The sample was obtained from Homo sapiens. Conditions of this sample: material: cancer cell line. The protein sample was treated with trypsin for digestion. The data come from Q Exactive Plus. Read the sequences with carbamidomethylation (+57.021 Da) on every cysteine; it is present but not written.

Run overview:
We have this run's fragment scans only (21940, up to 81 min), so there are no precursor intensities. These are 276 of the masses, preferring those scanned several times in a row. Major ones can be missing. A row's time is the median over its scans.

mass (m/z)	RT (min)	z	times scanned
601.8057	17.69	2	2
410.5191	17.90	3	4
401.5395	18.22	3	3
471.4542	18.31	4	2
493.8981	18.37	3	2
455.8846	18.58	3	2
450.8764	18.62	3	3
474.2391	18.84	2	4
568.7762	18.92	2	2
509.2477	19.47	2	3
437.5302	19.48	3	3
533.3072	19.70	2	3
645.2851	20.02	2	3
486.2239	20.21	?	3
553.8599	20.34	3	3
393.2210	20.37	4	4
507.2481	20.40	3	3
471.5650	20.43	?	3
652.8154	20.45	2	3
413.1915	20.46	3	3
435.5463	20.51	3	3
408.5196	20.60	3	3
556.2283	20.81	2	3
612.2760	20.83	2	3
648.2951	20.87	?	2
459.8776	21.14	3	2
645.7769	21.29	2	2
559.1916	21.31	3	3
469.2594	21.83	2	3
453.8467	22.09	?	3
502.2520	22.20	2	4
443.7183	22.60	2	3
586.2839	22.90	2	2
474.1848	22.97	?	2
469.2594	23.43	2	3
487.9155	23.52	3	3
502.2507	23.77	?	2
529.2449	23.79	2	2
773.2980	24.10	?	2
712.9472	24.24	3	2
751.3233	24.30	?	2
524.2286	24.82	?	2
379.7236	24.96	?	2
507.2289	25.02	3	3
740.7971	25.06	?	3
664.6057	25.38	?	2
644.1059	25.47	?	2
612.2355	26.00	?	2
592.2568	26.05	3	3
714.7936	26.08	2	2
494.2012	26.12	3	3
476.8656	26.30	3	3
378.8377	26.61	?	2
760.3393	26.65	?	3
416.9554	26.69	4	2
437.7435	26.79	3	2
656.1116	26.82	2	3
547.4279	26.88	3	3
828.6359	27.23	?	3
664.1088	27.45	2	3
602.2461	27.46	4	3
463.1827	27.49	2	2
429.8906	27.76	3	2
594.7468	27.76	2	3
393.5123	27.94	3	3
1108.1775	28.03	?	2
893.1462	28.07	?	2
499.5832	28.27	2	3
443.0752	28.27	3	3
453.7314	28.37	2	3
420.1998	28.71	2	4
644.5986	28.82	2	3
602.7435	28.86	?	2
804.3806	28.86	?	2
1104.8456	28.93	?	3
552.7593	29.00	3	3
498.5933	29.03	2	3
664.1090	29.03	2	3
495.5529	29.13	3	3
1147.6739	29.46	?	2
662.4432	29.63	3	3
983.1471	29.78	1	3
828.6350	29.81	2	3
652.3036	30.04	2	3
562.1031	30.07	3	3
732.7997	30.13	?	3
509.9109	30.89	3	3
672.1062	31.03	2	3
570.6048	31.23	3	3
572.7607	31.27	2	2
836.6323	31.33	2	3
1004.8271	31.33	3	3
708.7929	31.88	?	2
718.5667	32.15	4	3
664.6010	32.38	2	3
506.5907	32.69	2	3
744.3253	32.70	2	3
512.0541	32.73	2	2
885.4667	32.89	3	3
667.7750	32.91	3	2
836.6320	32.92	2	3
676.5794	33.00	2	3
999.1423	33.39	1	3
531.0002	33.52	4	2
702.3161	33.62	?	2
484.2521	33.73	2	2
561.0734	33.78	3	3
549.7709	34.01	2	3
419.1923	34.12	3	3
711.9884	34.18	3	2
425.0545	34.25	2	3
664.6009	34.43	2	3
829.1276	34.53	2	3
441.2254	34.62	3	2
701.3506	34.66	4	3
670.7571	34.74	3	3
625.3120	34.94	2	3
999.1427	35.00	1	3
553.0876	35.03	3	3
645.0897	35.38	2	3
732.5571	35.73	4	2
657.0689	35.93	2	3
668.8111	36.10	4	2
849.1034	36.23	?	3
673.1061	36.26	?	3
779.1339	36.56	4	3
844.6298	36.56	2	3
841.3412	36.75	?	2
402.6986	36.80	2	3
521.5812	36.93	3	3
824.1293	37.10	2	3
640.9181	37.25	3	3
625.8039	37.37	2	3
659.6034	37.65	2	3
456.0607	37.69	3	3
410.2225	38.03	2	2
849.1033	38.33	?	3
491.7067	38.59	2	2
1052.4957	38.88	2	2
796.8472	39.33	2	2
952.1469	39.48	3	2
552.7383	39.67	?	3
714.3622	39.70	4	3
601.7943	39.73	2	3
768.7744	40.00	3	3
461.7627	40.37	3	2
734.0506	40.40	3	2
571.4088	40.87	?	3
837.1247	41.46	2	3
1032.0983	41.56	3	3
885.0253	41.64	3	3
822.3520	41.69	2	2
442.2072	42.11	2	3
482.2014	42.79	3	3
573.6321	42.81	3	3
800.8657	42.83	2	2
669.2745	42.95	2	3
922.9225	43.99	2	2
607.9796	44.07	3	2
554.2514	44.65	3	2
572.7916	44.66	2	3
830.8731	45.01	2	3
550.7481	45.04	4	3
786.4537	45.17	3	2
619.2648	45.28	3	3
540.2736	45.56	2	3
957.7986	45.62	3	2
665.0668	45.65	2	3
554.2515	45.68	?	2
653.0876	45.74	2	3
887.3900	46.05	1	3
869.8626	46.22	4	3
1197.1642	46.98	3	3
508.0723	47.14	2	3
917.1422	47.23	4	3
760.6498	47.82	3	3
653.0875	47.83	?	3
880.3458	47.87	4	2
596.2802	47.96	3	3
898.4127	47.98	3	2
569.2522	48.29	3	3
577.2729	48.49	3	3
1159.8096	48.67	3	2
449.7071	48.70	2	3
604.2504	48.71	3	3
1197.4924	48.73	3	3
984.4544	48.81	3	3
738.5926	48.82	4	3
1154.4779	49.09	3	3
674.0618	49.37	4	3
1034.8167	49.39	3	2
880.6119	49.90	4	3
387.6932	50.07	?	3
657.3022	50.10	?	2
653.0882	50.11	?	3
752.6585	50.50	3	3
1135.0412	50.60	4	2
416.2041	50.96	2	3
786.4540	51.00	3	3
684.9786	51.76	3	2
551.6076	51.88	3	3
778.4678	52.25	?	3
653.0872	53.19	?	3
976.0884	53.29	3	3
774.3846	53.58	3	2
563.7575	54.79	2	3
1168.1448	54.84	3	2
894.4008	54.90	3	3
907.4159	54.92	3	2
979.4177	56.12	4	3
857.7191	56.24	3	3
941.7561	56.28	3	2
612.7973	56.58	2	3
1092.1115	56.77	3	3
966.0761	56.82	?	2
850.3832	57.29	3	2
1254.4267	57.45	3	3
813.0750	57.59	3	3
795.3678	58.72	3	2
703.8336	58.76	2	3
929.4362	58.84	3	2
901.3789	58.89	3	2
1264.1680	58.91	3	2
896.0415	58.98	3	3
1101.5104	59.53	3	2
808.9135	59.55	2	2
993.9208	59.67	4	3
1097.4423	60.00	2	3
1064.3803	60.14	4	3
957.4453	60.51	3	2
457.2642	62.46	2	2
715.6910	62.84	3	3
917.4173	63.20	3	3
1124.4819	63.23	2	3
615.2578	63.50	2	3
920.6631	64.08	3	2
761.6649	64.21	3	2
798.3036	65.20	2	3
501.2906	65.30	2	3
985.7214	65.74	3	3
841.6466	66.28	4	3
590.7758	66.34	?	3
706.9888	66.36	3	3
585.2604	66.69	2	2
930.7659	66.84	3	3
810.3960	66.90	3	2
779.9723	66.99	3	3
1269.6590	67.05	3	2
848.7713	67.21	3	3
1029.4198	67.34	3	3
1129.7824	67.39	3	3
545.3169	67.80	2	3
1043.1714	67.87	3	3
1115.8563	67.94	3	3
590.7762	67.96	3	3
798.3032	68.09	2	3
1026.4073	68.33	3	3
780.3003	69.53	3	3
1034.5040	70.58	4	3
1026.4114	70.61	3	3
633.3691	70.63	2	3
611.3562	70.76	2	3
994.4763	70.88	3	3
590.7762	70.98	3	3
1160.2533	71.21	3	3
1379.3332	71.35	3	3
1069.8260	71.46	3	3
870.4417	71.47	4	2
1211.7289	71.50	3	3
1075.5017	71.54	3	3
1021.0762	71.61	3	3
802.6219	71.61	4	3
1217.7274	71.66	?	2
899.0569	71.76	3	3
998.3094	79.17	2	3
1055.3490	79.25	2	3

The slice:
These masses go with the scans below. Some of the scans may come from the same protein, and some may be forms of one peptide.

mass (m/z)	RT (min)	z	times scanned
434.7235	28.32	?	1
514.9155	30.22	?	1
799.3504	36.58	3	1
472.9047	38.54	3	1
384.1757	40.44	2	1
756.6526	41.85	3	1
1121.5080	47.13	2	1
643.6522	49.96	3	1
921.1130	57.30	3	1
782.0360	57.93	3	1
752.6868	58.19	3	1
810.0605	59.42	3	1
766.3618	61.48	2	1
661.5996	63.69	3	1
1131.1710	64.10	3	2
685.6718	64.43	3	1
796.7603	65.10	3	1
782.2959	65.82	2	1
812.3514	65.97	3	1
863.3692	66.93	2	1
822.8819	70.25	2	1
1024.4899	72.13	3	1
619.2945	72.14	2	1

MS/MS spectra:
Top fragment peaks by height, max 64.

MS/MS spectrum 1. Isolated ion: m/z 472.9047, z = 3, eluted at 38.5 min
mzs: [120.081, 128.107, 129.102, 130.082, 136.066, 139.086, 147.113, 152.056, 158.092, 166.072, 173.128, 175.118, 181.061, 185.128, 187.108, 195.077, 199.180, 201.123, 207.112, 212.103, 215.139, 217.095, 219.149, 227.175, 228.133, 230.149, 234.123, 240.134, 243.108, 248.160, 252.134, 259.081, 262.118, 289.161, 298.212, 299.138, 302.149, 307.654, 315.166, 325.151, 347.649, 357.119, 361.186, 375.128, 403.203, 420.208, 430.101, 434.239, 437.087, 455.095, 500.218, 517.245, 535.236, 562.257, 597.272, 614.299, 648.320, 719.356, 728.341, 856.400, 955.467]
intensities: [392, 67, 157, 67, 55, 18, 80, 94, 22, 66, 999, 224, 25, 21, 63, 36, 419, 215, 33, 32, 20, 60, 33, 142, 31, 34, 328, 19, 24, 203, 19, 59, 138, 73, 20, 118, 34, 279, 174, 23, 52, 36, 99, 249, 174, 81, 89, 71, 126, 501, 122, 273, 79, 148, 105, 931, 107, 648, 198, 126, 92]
Identified fragments:
175.118 → y1 +R
289.161 → y2 +N
403.203 → y3 +N
517.245 → y4 +N
614.299 → y5 +P
307.654 → y5++
728.341 → y6 +N
856.400 → y7 +Q
955.467 → y8 +V
201.123 → b2 +SI
315.166 → b3 +N
158.092 → y1-NH3
500.218 → y4-NH3
597.272 → y5-NH3
299.138 → y5-NH3++
173.128 → a2
212.103 → int(NP)
228.133 → int(IN)
234.123 → int(NF-CO)
243.108 → int(QN)
262.118 → int(NF)
361.186 → int(NFV)
120.081 → imm(F)
Candidate sequences:
#1 SINFVQNPNNNR	99%

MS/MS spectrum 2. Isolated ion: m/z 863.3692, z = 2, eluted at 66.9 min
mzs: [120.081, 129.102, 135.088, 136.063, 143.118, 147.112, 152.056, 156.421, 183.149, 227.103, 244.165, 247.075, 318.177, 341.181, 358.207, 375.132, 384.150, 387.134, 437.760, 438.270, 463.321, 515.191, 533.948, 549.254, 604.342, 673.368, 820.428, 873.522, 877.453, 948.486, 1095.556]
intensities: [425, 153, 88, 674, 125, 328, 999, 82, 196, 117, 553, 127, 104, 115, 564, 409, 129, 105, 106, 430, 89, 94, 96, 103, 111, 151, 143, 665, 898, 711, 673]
Identified fragments:
147.112 → y1 +K
244.165 → y2 +P
358.207 → y3 +N
604.342 → y5 +FV
247.075 → b2 +MD
375.132 → b3 +Q
129.102 → y1-H2O
341.181 → y3-NH3
673.368 → y6-H3PO4
820.428 → y7-H3PO4
877.453 → y8-H3PO4
948.486 → y9-H3PO4
1095.556 → y10-H3PO4
515.191 → b5-H2O
120.081 → imm(F)
Candidate sequences:
#1 MDQSAFAGFS[+79.9663]FVNPK	99%

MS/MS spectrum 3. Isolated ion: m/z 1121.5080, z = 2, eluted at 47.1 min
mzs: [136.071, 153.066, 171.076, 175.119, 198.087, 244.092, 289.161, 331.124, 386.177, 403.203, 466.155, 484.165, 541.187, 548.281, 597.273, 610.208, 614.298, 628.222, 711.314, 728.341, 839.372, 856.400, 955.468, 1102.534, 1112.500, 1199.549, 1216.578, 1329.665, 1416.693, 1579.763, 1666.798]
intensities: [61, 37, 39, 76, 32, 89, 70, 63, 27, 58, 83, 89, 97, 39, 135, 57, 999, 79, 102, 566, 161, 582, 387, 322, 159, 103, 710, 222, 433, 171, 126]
Compared with scan 1, this peptide measures about 825.31 Da heavier. Shared peaks include that scan's y1, y2, y3, y5, y6, y7 and y8.
Identified fragments:
175.119 → y1 +R
289.161 → y2 +N
403.203 → y3 +N
614.298 → y5 +PN
728.341 → y6 +N
856.400 → y7 +Q
955.468 → y8 +V
1102.534 → y9 +F
1216.578 → y10 +N
1329.665 → y11 +I
1416.693 → y12 +S
1579.763 → y13 +Y
1666.798 → y14 +S
244.092 → b2 +QD
331.124 → b3 +S
386.177 → y3-NH3
597.273 → y5-NH3
711.314 → y6-NH3
839.372 → y7-NH3
1199.549 → y10-NH3
1112.500 → p-H2O++
Candidate sequences:
#1 QDSSTGSYSINFVQNPNNNR	99%

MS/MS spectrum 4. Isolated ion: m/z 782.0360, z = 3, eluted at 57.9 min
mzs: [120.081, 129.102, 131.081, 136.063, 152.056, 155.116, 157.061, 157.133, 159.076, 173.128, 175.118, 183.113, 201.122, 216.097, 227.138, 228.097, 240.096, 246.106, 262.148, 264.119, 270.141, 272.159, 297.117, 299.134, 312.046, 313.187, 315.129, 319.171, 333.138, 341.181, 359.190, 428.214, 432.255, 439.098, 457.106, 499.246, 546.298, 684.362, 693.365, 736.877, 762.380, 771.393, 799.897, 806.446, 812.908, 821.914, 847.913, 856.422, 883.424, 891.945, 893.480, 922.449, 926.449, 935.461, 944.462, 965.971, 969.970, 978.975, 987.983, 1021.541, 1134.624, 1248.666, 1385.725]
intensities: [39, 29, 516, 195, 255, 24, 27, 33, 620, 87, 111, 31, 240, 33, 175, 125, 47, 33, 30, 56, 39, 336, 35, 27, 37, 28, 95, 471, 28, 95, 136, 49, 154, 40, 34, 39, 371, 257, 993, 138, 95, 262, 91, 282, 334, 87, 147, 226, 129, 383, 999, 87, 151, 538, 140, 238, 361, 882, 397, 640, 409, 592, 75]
Identified fragments: no ion series assigned
Candidate sequences: unassigned

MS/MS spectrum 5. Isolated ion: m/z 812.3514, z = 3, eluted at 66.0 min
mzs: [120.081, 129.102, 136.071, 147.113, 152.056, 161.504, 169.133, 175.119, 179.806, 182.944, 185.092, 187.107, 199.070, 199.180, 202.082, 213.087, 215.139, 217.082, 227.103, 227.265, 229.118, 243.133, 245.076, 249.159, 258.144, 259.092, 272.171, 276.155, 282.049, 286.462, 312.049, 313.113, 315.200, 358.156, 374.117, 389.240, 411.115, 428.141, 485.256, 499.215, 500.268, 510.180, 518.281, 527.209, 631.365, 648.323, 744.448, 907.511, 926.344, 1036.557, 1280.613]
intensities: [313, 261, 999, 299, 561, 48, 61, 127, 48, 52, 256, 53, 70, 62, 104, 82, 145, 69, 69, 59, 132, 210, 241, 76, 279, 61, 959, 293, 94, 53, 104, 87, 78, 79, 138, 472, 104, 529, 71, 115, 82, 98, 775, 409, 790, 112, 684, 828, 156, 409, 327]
Identified fragments:
147.113 → y1 +K
276.155 → y2 +E
389.240 → y3 +L
518.281 → y4 +E
631.365 → y5 +I
744.448 → y6 +L
907.511 → y7 +Y
1036.557 → y8 +E
1280.613 → y10 +DE
282.049 → b2 +S[+79.9663]N
129.102 → y1-H2O
258.144 → y2-H2O
500.268 → y4-H2O
313.113 → b3-H3PO4
428.141 → b4-H3PO4
527.209 → b5-H3PO4
199.070 → int(SE-H2O)
202.082 → int(NS)
215.139 → int(EL-CO)
217.082 → int(SE)
229.118 → int(LD)
243.133 → int(EL)
245.076 → int(ED)
259.092 → int(EE)
374.117 → int(DEE)
485.256 → int(IELE)
Candidate sequences:
#1 S[+79.9663]NEDVNSSELDEEYLIELEK	85%
#2 SNEDVNSS[+79.9663]ELDEEYLIELEK	5%

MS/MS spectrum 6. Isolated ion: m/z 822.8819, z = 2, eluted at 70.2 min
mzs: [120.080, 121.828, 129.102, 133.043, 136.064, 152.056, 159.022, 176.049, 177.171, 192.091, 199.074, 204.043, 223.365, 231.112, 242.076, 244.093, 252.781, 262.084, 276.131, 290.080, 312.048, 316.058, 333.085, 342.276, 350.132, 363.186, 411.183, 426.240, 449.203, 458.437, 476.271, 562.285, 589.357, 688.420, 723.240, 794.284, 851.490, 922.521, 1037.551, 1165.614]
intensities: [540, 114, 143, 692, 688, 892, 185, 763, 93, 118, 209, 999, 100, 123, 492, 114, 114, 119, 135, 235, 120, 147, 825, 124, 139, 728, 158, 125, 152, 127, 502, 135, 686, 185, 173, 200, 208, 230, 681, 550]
Identified fragments:
363.186 → y3 +SEK
476.271 → y4 +L
589.357 → y5 +L
688.420 → y6 +V
851.490 → y7 +Y
426.240 → y7++
922.521 → y8 +A
1037.551 → y9 +D
1165.614 → y10 +Q
204.043 → b1 +[+43.0058]-C
333.085 → b2 +E
723.240 → b5 +FQD
794.284 → b6 +A
129.102 → y1-H2O
176.049 → a1
244.093 → int(QD)
276.131 → int(FQ)
350.132 → int(DAY)
449.203 → int(DAYV)
120.080 → imm(F)
133.043 → imm(C(cam))
Candidate sequences:
#1 [+43.0058]-CEFQDAYVLLSEK	90%

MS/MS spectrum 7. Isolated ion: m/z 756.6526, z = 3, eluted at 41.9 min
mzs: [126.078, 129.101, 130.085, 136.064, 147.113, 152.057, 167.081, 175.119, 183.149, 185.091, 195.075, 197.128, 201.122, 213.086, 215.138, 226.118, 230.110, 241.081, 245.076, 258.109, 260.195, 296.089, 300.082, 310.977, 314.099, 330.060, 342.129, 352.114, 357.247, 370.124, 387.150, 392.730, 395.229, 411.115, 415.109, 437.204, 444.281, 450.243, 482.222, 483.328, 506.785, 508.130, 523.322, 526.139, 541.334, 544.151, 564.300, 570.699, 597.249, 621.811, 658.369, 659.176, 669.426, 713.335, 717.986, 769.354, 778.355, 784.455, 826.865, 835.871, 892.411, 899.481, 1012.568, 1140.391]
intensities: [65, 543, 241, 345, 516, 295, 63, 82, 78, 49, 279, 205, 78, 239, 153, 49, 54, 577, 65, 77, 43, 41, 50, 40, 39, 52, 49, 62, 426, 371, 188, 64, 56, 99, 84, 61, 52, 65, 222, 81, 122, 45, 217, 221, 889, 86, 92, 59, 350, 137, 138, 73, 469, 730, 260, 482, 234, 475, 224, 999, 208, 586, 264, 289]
Identified fragments:
147.113 → y1 +K
260.195 → y2 +I
357.247 → y3 +P
444.281 → y4 +S
541.334 → y5 +P
669.426 → y6 +K
784.455 → y7 +D
392.730 → y7++
899.481 → y8 +D
450.243 → y8++
1012.568 → y9 +L
506.785 → y9++
564.300 → y10++ +D
621.811 → y11++ +D
258.109 → b2 +QE
387.150 → b3 +E
129.101 → y1-H2O
130.085 → y1-NH3
523.322 → y5-H2O
778.355 → y14-H3PO4++
835.871 → y15-H3PO4++
892.411 → y16-H3PO4++
241.081 → b2-NH3
370.124 → b3-NH3
482.222 → b4-H2O
597.249 → b5-H2O
230.110 → a2
167.081 → int(PS-H2O)
185.091 → int(PS)
245.076 → int(DE)
395.229 → int(PSPI)
Candidate sequences:
#1 QEEIDES[+79.9663]DDDLDDKPSPIK	99%

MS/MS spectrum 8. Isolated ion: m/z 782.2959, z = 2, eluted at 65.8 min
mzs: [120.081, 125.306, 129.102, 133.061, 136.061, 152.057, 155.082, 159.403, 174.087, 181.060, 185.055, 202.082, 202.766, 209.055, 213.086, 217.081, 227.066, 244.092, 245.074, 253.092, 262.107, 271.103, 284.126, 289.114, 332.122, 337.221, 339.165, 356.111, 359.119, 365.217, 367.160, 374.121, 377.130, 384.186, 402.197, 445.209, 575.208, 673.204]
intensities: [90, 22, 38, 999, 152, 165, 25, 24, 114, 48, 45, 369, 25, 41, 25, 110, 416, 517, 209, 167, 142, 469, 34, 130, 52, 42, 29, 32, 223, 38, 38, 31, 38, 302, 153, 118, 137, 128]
Identified fragments:
133.061 → y1 +N
377.130 → y3 +DE
202.082 → b2 +NS
289.114 → b3 +S
402.197 → b4 +L
244.092 → y2-H2O
245.074 → y2-NH3
359.119 → y3-H2O
185.055 → b2-NH3
271.103 → b3-H2O
384.186 → b4-H2O
174.087 → a2
356.111 → int(EDE-H2O)
374.121 → int(EDE)
120.081 → imm(F)
Candidate sequences:
#1 NSSLLS[+79.9663]FDNEDEN	98%

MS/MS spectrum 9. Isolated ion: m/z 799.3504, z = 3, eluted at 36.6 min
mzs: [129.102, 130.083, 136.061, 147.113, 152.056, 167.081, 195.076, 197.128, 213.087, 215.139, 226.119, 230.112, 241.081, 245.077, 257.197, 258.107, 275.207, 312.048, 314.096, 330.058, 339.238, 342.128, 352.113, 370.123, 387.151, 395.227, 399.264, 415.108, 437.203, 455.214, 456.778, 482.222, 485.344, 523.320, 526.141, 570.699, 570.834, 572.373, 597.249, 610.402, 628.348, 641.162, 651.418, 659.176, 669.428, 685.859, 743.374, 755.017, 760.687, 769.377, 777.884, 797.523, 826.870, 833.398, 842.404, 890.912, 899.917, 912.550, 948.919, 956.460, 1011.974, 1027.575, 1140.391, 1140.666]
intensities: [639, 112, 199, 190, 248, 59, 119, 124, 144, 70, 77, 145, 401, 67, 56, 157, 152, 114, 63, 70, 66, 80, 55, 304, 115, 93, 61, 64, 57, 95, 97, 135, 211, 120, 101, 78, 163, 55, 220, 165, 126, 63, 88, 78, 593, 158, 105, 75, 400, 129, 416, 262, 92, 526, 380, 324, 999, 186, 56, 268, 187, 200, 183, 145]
Compared with scan 7, this peptide measures about 128.09 Da heavier. Recurring here: scan 7's b2, b3 and y1. Moved by the same mass: scan 7's y3 to 485.344 (y4 here), y4 to 572.373 (y5 here), y5 to 669.428 (y6 here), y6 to 797.523 (y7 here), y7 to 912.550 (y8 here).
Identified fragments:
147.113 → y1 +K
275.207 → y2 +K
485.344 → y4 +PI
572.373 → y5 +S
669.428 → y6 +P
797.523 → y7 +K
399.264 → y7++
912.550 → y8 +D
456.778 → y8++
1027.575 → y9 +D
1140.666 → y10 +L
570.834 → y10++
628.348 → y11++ +D
685.859 → y12++ +D
743.374 → y13++ +D
826.870 → y14++ +S[+79.9663]
258.107 → b2 +QE
387.151 → b3 +E
129.102 → y1-H2O
257.197 → y2-H2O
651.418 → y6-H2O
777.884 → y14-H3PO4++
842.404 → y15-H3PO4++
899.917 → y16-H3PO4++
956.460 → y17-H3PO4++
241.081 → b2-NH3
370.123 → b3-NH3
482.222 → b4-H2O
597.249 → b5-H2O
230.112 → a2
245.077 → int(DE)
339.238 → int(PIK)
395.227 → int(PSPI)
523.320 → int(PSPIK)
Candidate sequences:
#1 QEEIDES[+79.9663]DDDLDDKPSPIKK	99%

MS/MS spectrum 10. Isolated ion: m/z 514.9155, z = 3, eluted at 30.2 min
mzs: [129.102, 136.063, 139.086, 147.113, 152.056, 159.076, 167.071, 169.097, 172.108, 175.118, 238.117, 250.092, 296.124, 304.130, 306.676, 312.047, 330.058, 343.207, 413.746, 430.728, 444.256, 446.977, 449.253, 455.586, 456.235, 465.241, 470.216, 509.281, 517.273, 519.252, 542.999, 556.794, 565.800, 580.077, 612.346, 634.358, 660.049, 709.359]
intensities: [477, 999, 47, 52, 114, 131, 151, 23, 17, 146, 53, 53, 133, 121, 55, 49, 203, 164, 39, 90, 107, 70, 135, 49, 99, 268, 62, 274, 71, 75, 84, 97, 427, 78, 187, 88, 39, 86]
Identified fragments:
175.118 → y1 +R
343.207 → y3 +PA
172.108 → y3++
444.256 → y4 +T
612.346 → y6 +PA
306.676 → y6++
517.273 → y11-H3PO4++
565.800 → y12-H3PO4++
159.076 → a2
Candidate sequences:
#1 DAKPPTGPS[+79.9663]PATPAR	80%
#2 DAKPPT[+79.9663]GPSPATPAR	15%

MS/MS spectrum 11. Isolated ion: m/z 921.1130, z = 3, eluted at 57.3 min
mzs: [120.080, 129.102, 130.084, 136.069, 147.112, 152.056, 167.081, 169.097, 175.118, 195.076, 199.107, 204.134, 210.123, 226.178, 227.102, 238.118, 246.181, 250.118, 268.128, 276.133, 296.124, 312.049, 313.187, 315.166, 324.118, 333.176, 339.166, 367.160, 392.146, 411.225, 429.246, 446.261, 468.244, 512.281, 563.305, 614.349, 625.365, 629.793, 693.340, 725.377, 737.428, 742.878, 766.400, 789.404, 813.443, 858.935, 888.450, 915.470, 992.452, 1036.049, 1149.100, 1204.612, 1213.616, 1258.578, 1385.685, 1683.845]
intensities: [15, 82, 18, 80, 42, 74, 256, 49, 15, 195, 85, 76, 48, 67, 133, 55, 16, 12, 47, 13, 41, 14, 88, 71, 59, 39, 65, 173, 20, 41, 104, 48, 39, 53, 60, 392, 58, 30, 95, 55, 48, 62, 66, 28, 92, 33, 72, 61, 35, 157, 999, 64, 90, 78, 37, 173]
Identified fragments:
147.112 → y1 +K
204.134 → y2 +G
333.176 → y3 +E
446.261 → y4 +L
614.349 → y6 +PA
813.443 → y8 +AQ
858.935 → y15++
915.470 → y16++ +L
1036.049 → y18++ +LQ
1149.100 → y20++ +PE
1213.616 → y21++ +E
129.102 → y1-H2O
130.084 → y1-NH3
315.166 → y3-H2O
725.377 → y7-NH3
512.281 → y10-H2O++
1204.612 → y21-H2O++
238.118 → b3-H3PO4
367.160 → b4-H3PO4
888.450 → p-H3PO4+++
169.097 → int(PA)
199.107 → int(PE-CO)
227.102 → int(PE)
411.225 → int(PALE)
468.244 → int(PELQ)
737.428 → int(PELQLR)
Candidate sequences:
#1 AS[+79.9663]PEPELQLRPYQMEVAQPALEGK	90%

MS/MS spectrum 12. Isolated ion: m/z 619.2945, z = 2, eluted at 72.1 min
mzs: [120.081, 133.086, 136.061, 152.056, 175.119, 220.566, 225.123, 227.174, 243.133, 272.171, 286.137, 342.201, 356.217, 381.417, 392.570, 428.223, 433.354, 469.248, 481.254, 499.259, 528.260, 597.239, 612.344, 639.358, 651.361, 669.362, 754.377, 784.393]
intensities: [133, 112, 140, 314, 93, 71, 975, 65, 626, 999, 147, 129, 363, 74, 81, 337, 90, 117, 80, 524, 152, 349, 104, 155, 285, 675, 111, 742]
Identified fragments:
175.119 → y1 +R
272.171 → y2 +P
597.239 → y5 +ASS[+79.9663]
243.133 → b2 +[+42.0106]-SL
356.217 → b3 +L
528.260 → b5 +DG
428.223 → y4-H3PO4
499.259 → y5-H3PO4
612.344 → y6-H3PO4
669.362 → y7-H3PO4
784.393 → y8-H3PO4
225.123 → b2-H2O
227.174 → int(LL)
286.137 → int(LDG)
342.201 → int(LLD)
Candidate sequences:
#1 [+42.0106]-SLLDGLASS[+79.9663]PR	95%
#2 [+42.0106]-SLLDGLAS[+79.9663]SPR	5%

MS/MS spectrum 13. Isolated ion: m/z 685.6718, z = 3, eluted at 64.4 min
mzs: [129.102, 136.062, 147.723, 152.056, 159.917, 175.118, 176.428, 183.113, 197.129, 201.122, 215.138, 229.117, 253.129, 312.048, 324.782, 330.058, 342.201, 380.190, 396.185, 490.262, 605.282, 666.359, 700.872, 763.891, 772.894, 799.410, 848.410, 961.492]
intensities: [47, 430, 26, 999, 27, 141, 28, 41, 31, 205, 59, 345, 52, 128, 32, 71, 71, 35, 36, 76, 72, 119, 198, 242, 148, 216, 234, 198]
Identified fragments:
175.118 → y1 +R
490.262 → y4 +LSD
605.282 → y5 +D
848.410 → y7 +DK
961.492 → y8 +L
666.359 → y12++
229.117 → b2 +ID
342.201 → b3 +L
700.872 → y13-H3PO4++
772.894 → y15-H3PO4++
201.122 → a2
Candidate sequences:
#1 IDLAGSS[+79.9663]LSGILDKDLSDR	75%
#2 IDLAGS[+79.9663]SLSGILDKDLSDR	15%
#3 IDLAGSSLS[+79.9663]GILDKDLSDR	5%

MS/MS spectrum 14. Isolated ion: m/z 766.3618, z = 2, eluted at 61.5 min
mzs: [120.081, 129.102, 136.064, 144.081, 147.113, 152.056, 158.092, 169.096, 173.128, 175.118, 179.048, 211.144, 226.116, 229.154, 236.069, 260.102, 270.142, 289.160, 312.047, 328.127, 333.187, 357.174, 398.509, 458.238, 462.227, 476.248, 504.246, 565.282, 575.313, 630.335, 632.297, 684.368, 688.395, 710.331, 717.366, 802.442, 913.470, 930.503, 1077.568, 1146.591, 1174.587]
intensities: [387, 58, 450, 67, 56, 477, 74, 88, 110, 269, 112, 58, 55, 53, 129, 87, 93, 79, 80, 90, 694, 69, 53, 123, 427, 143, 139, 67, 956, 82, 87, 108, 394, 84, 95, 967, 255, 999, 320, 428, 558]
Identified fragments:
175.118 → y1 +R
333.187 → y3 +GT
462.227 → y4 +E
575.313 → y5 +I
688.395 → y6 +I
802.442 → y7 +N
930.503 → y8 +Q
1077.568 → y9 +F
158.092 → y1-NH3
913.470 → y8-NH3
1146.591 → y10-H3PO4
630.335 → y11-H3PO4++
270.142 → b3-H2O
357.174 → b4-H3PO4
504.246 → b5-H3PO4
632.297 → b6-H3PO4
717.366 → p-H3PO4++
120.081 → imm(F)
Candidate sequences:
#1 SSIS[+79.9663]FQNIIEGTR	95%

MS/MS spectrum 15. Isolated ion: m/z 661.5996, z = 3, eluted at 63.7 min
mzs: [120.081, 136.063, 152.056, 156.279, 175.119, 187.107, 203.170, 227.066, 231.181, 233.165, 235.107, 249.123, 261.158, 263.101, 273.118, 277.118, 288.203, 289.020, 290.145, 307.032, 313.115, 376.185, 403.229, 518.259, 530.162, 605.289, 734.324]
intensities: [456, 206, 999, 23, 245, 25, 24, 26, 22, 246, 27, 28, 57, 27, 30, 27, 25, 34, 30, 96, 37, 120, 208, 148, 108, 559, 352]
Identified fragments:
175.119 → y1 +R
290.145 → y2 +D
403.229 → y3 +L
518.259 → y4 +D
605.289 → y5 +S
734.324 → y6 +E
261.158 → b2 +LF
376.185 → b3 +D
273.118 → y2-NH3
233.165 → a2
235.107 → int(FD-CO)
249.123 → int(FE-CO)
263.101 → int(FD)
277.118 → int(FE)
120.081 → imm(F)
Candidate sequences:
#1 LFDVCGS[+79.9663]QDFESDLDR	99%

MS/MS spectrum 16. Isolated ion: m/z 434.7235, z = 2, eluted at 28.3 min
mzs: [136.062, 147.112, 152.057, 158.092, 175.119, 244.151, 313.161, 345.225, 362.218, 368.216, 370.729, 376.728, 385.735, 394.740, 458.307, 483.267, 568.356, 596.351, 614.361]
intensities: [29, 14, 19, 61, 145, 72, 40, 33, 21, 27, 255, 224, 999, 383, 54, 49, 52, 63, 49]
Identified fragments:
175.119 → y1 +R
345.225 → y3 +GL
458.307 → y4 +I
158.092 → y1-NH3
614.361 → y6-H3PO4
313.161 → b3-H3PO4
483.267 → b5-H3PO4
596.351 → b6-H3PO4
385.735 → p-H3PO4++
Candidate sequences:
#1 RS[+79.9663]SIGLR	85%
#2 RSS[+79.9663]IGLR	15%

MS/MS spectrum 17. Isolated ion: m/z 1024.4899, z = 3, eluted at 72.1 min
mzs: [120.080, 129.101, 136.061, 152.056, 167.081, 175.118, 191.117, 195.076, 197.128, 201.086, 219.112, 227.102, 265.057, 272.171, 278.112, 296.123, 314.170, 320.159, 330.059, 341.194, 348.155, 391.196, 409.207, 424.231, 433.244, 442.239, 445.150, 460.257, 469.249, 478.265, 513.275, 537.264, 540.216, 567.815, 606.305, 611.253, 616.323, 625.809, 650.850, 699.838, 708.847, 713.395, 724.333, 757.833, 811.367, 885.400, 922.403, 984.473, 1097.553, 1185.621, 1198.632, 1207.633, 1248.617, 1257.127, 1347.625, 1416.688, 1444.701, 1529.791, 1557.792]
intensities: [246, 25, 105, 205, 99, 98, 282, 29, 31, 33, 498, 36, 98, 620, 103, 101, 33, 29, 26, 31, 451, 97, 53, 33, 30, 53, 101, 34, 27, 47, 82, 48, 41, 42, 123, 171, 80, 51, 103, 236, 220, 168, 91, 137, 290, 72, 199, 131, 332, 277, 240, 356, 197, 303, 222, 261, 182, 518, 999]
Identified fragments:
175.118 → y1 +R
272.171 → y2 +P
540.216 → y4 +TS[+79.9663]
611.253 → y5 +A
724.333 → y6 +L
811.367 → y7 +S
625.809 → y11++
757.833 → y13++ +PS[+79.9663]
219.112 → b2 +FA
348.155 → b3 +E
1444.701 → b12
1557.792 → b13 +L
341.194 → y3-H3PO4
442.239 → y4-H3PO4
513.275 → y5-H3PO4
713.395 → y7-H3PO4
922.403 → y8-NH3
1416.688 → y13-H3PO4
708.847 → y13-H3PO4++
1257.127 → y22-H3PO4++
191.117 → a2
320.159 → a3
1529.791 → a13
201.086 → int(AE)
227.102 → int(PE)
265.057 → int(PS[+79.9663])
314.170 → int(AEL)
120.080 → imm(F)
Candidate sequences:
#1 FAELPEFRPEEVLPS[+79.9663]PTLQSLATS[+79.9663]PR	95%

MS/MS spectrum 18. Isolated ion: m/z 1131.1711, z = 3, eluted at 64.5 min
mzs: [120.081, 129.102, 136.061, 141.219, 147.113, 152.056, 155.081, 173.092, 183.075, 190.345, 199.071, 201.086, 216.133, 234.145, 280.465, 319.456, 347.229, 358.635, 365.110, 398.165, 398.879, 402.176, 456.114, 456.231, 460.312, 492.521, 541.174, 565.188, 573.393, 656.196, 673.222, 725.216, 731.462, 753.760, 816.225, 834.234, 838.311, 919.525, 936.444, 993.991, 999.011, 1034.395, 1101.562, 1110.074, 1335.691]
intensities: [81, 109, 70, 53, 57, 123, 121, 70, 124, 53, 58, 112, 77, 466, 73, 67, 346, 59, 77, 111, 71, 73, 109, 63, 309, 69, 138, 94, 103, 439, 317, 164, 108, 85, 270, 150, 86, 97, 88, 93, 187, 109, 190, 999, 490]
Identified fragments:
147.113 → y1 +K
234.145 → y2 +S
347.229 → y3 +I
460.312 → y4 +L
573.393 → y5 +L
731.462 → y7 +GT
919.525 → y9 +GM
1335.691 → y15
1110.074 → y23++
201.086 → b2 +EA
129.102 → y1-H2O
216.133 → y2-H2O
1101.562 → y23-NH3++
183.075 → b2-H2O
834.234 → b7-H3PO4
173.092 → a2
402.176 → int(CLQ)
120.081 → imm(F)
Candidate sequences:
#1 EAES[+79.9663]CDCLQGFQLTHSLGGGTGSGMGTLLISK	60%
#2 EAES[+79.9663]CDCLQGFQLTHSLGGGTGSGMGTLLLSK	20%

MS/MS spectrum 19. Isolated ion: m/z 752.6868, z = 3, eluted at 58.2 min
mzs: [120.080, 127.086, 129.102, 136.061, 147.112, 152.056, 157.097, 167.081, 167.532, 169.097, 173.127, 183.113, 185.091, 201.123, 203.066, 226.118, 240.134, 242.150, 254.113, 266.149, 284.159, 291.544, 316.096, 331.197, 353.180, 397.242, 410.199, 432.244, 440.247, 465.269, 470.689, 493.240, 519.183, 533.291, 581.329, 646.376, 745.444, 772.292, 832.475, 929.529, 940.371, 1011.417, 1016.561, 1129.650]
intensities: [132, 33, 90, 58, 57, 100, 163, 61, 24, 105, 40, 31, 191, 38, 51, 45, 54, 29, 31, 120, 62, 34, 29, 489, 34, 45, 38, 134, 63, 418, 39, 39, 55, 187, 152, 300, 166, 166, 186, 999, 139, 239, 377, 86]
Identified fragments:
147.112 → y1 +K
331.197 → y3 +PS
432.244 → y4 +T
533.291 → y5 +T
646.376 → y6 +L
745.444 → y7 +V
832.475 → y8 +S
929.529 → y9 +P
465.269 → y9++
1016.561 → y10 +S
1129.650 → y11 +L
203.066 → b2 +DS
519.183 → b5 +MNA
129.102 → y1-H2O
157.097 → y3-H2O++
316.096 → b3-H2O
167.081 → int(SP-H2O)
169.097 → int(PA)
173.127 → int(LS-CO)
183.113 → int(LS-H2O)
185.091 → int(SP)
201.123 → int(LS)
240.134 → int(PAA)
266.149 → int(PSV-H2O)
284.159 → int(PSV)
397.242 → int(PSVL)
440.247 → int(PAALS)
Candidate sequences:
#1 DSMNATST[+79.9663]PAALSPSVLTTPSK	55%
#2 DSMNATS[+79.9663]TPAALSPSVLTTPSK	30%
#3 DSMNAT[+79.9663]STPAALSPSVLTTPSK	10%

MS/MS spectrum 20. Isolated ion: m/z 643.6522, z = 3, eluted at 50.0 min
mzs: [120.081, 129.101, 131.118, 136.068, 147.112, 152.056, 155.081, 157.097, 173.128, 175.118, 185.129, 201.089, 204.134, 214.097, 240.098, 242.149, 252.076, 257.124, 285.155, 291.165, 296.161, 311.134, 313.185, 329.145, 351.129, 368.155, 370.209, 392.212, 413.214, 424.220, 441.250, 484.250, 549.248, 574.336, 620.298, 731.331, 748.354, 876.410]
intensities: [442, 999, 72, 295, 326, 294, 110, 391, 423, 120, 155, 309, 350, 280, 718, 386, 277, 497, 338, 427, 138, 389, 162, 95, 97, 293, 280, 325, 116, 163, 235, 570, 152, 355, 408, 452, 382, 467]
Identified fragments:
147.112 → y1 +K
204.134 → y2 +G
291.165 → y3 +S
392.212 → y4 +T
620.298 → y6 +NN
748.354 → y7 +Q
876.410 → y8 +Q
157.097 → b1 +[+43.0058]-L
285.155 → b2 +Q
413.214 → b3 +Q
484.250 → b4 +A
731.331 → y7-NH3
129.101 → a1
185.129 → int(AL)
257.124 → int(QQ)
311.134 → int(AEQ-H2O)
313.185 → int(QAL)
329.145 → int(AEQ)
Candidate sequences:
#1 [+43.0058]-LQQALAEQQQQNNTSGK	75%

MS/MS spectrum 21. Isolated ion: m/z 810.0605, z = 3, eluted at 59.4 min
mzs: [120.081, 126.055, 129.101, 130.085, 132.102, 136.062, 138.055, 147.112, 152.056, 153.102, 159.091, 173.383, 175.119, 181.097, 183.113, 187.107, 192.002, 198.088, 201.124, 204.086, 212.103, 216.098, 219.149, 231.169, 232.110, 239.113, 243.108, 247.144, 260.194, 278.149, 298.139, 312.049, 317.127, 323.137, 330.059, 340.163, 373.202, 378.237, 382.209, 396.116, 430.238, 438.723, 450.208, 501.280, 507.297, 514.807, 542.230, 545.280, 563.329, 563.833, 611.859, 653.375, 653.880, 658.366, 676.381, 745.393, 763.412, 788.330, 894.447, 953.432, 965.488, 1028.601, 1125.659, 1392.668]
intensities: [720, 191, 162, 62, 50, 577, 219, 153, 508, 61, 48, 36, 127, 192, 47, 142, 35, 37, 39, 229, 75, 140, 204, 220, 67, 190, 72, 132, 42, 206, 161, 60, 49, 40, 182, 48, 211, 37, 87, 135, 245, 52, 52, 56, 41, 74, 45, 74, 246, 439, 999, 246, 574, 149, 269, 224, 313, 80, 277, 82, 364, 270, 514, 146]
Identified fragments:
132.102 → y1 +I
231.169 → y2 +V
378.237 → y3 +F
239.113 → b2 +HT
450.208 → b5 +GPG
676.381 → b7 +LL
763.412 → b8 +S
382.209 → b8++
894.447 → b9 +M
965.488 → b10 +A
1392.668 → b14
545.280 → b6-H2O
658.366 → b7-H2O
745.393 → b8-H2O
373.202 → b8-H2O++
438.723 → b9-H2O++
953.432 → b19-NH3++
212.103 → int(GPG)
317.127 → int(MAN)
120.081 → imm(F)
Candidate sequences:
#1 HTGPGLLSMANQGQNTNNSQFVI	90%

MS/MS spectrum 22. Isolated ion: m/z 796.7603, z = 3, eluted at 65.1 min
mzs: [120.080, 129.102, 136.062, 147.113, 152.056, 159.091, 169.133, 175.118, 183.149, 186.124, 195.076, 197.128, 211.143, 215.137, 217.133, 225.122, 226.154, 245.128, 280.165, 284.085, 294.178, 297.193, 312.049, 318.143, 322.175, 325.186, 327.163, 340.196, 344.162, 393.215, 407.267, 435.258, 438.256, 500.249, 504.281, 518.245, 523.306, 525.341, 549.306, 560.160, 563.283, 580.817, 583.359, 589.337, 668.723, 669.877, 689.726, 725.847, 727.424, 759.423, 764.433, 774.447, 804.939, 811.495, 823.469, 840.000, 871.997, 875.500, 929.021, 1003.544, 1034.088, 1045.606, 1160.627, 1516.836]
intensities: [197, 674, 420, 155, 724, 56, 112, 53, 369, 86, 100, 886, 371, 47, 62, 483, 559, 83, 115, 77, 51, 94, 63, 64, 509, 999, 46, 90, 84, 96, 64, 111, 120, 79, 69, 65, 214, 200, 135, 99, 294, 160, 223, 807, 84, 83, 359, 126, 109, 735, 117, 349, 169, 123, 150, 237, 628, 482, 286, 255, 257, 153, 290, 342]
Identified fragments:
147.113 → y1 +K
393.215 → y3 +M[+15.9949]V
589.337 → y5 +PV
774.447 → y7 +GK
875.500 → y8 +T
438.256 → y8++
1045.606 → y10 +GL
523.306 → y10++
1516.836 → y14
129.102 → y1-H2O
525.341 → y5-CH4SO
225.122 → b2-H3PO4
322.175 → b3-H3PO4
435.258 → b4-H3PO4
549.306 → b5-H3PO4
325.186 → int(PLN)
340.196 → int(NPK)
344.162 → int(PVM[+15.9949])
583.359 → int(PKPFL)
120.080 → imm(F)
Candidate sequences:
#1 [+42.0106]-S[+79.9663]LPLNPKPFLNGLTGKPVM[+15.9949]VK	99%

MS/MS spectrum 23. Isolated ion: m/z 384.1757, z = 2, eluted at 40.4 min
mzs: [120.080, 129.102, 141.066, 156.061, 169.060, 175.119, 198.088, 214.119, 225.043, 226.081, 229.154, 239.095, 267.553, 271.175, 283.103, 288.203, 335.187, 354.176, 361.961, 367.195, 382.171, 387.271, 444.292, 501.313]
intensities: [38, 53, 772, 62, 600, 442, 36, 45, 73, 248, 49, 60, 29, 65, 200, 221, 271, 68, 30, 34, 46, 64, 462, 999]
Identified fragments:
175.119 → y1 +R
288.203 → y2 +I
387.271 → y3 +V
444.292 → y4 +G
501.313 → y5 +G
271.175 → y2-NH3
169.060 → b2-H3PO4
226.081 → b3-H3PO4
283.103 → b4-H3PO4
382.171 → b5-H3PO4
335.187 → p-H3PO4++
214.119 → int(GGV)
Candidate sequences:
#1 [+42.0106]-S[+79.9663]GGGVIR	99%

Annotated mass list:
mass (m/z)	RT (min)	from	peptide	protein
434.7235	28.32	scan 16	RS[+79.9663]SIGLR (site uncertain)	CDCA7L
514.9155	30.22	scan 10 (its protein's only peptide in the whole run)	DAKPPTGPS[+79.9663]PATPAR (site uncertain)	P2RY2 (rests on one peptide)
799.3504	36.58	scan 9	QEEIDES[+79.9663]DDDLDDKPSPIKK	ASAP1
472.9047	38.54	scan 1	SINFVQNPNNNR	TTC1
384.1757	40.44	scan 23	[+42.0106]-S[+79.9663]GGGVIR	SRSF1 (or a close relative)
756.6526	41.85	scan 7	QEEIDES[+79.9663]DDDLDDKPSPIK	ASAP1
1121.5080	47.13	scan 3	QDSSTGSYSINFVQNPNNNR	TTC1
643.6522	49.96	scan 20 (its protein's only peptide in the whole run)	[+43.0058]-LQQALAEQQQQNNTSGK (uncertain)	MED31, if the peptide is right (rests on one peptide)
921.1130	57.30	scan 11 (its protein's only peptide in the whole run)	AS[+79.9663]PEPELQLRPYQMEVAQPALEGK	IFIH1 (rests on one peptide)
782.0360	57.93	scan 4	no label	-
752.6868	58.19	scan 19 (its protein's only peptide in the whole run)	DSMNATST[+79.9663]PAALSPSVLTTPSK (site uncertain)	HIRA (rests on one peptide)
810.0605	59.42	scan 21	HTGPGLLSMANQGQNTNNSQFVI	RANBP2
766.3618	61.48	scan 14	SSIS[+79.9663]FQNIIEGTR	IRAK3
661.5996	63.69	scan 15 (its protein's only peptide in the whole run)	LFDVCGS[+79.9663]QDFESDLDR	RAD50 (rests on one peptide)
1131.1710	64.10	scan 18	EAES[+79.9663]CDCLQGFQLTHSLGGGTGSGMGTLLISK (I or L uncertain)	TUBB (or a close relative)
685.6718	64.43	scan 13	IDLAGSS[+79.9663]LSGILDKDLSDR (site uncertain)	SH3KBP1
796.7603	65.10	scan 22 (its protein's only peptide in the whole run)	[+42.0106]-S[+79.9663]LPLNPKPFLNGLTGKPVM[+15.9949]VK	SNRPF (rests on one peptide)
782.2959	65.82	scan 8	NSSLLS[+79.9663]FDNEDEN	KIAA1143
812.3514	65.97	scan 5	S[+79.9663]NEDVNSSELDEEYLIELEK (site uncertain)	TTC1
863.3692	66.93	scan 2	MDQSAFAGFS[+79.9663]FVNPK	PRKCD
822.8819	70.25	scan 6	[+43.0058]-CEFQDAYVLLSEK	HSPD1
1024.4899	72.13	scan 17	FAELPEFRPEEVLPS[+79.9663]PTLQSLATS[+79.9663]PR	CIC
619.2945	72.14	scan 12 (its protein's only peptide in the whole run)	[+42.0106]-SLLDGLASS[+79.9663]PR (site uncertain)	TBRG1 (rests on one peptide)

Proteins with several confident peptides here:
- Scans 1, 3 and 5: 3 peptides of Tetratricopeptide repeat protein 1 (TTC1, Q99614). These scans cover residues 83-102 and 273-292 of its 292 residues.
- Scans 7 and 9: 2 peptides of Arf-GAP with SH3 domain, ANK repeat and PH domain-containing protein 1 (ASAP1, Q9ULH1). These scans cover residues 711-730 of its 1129 residues.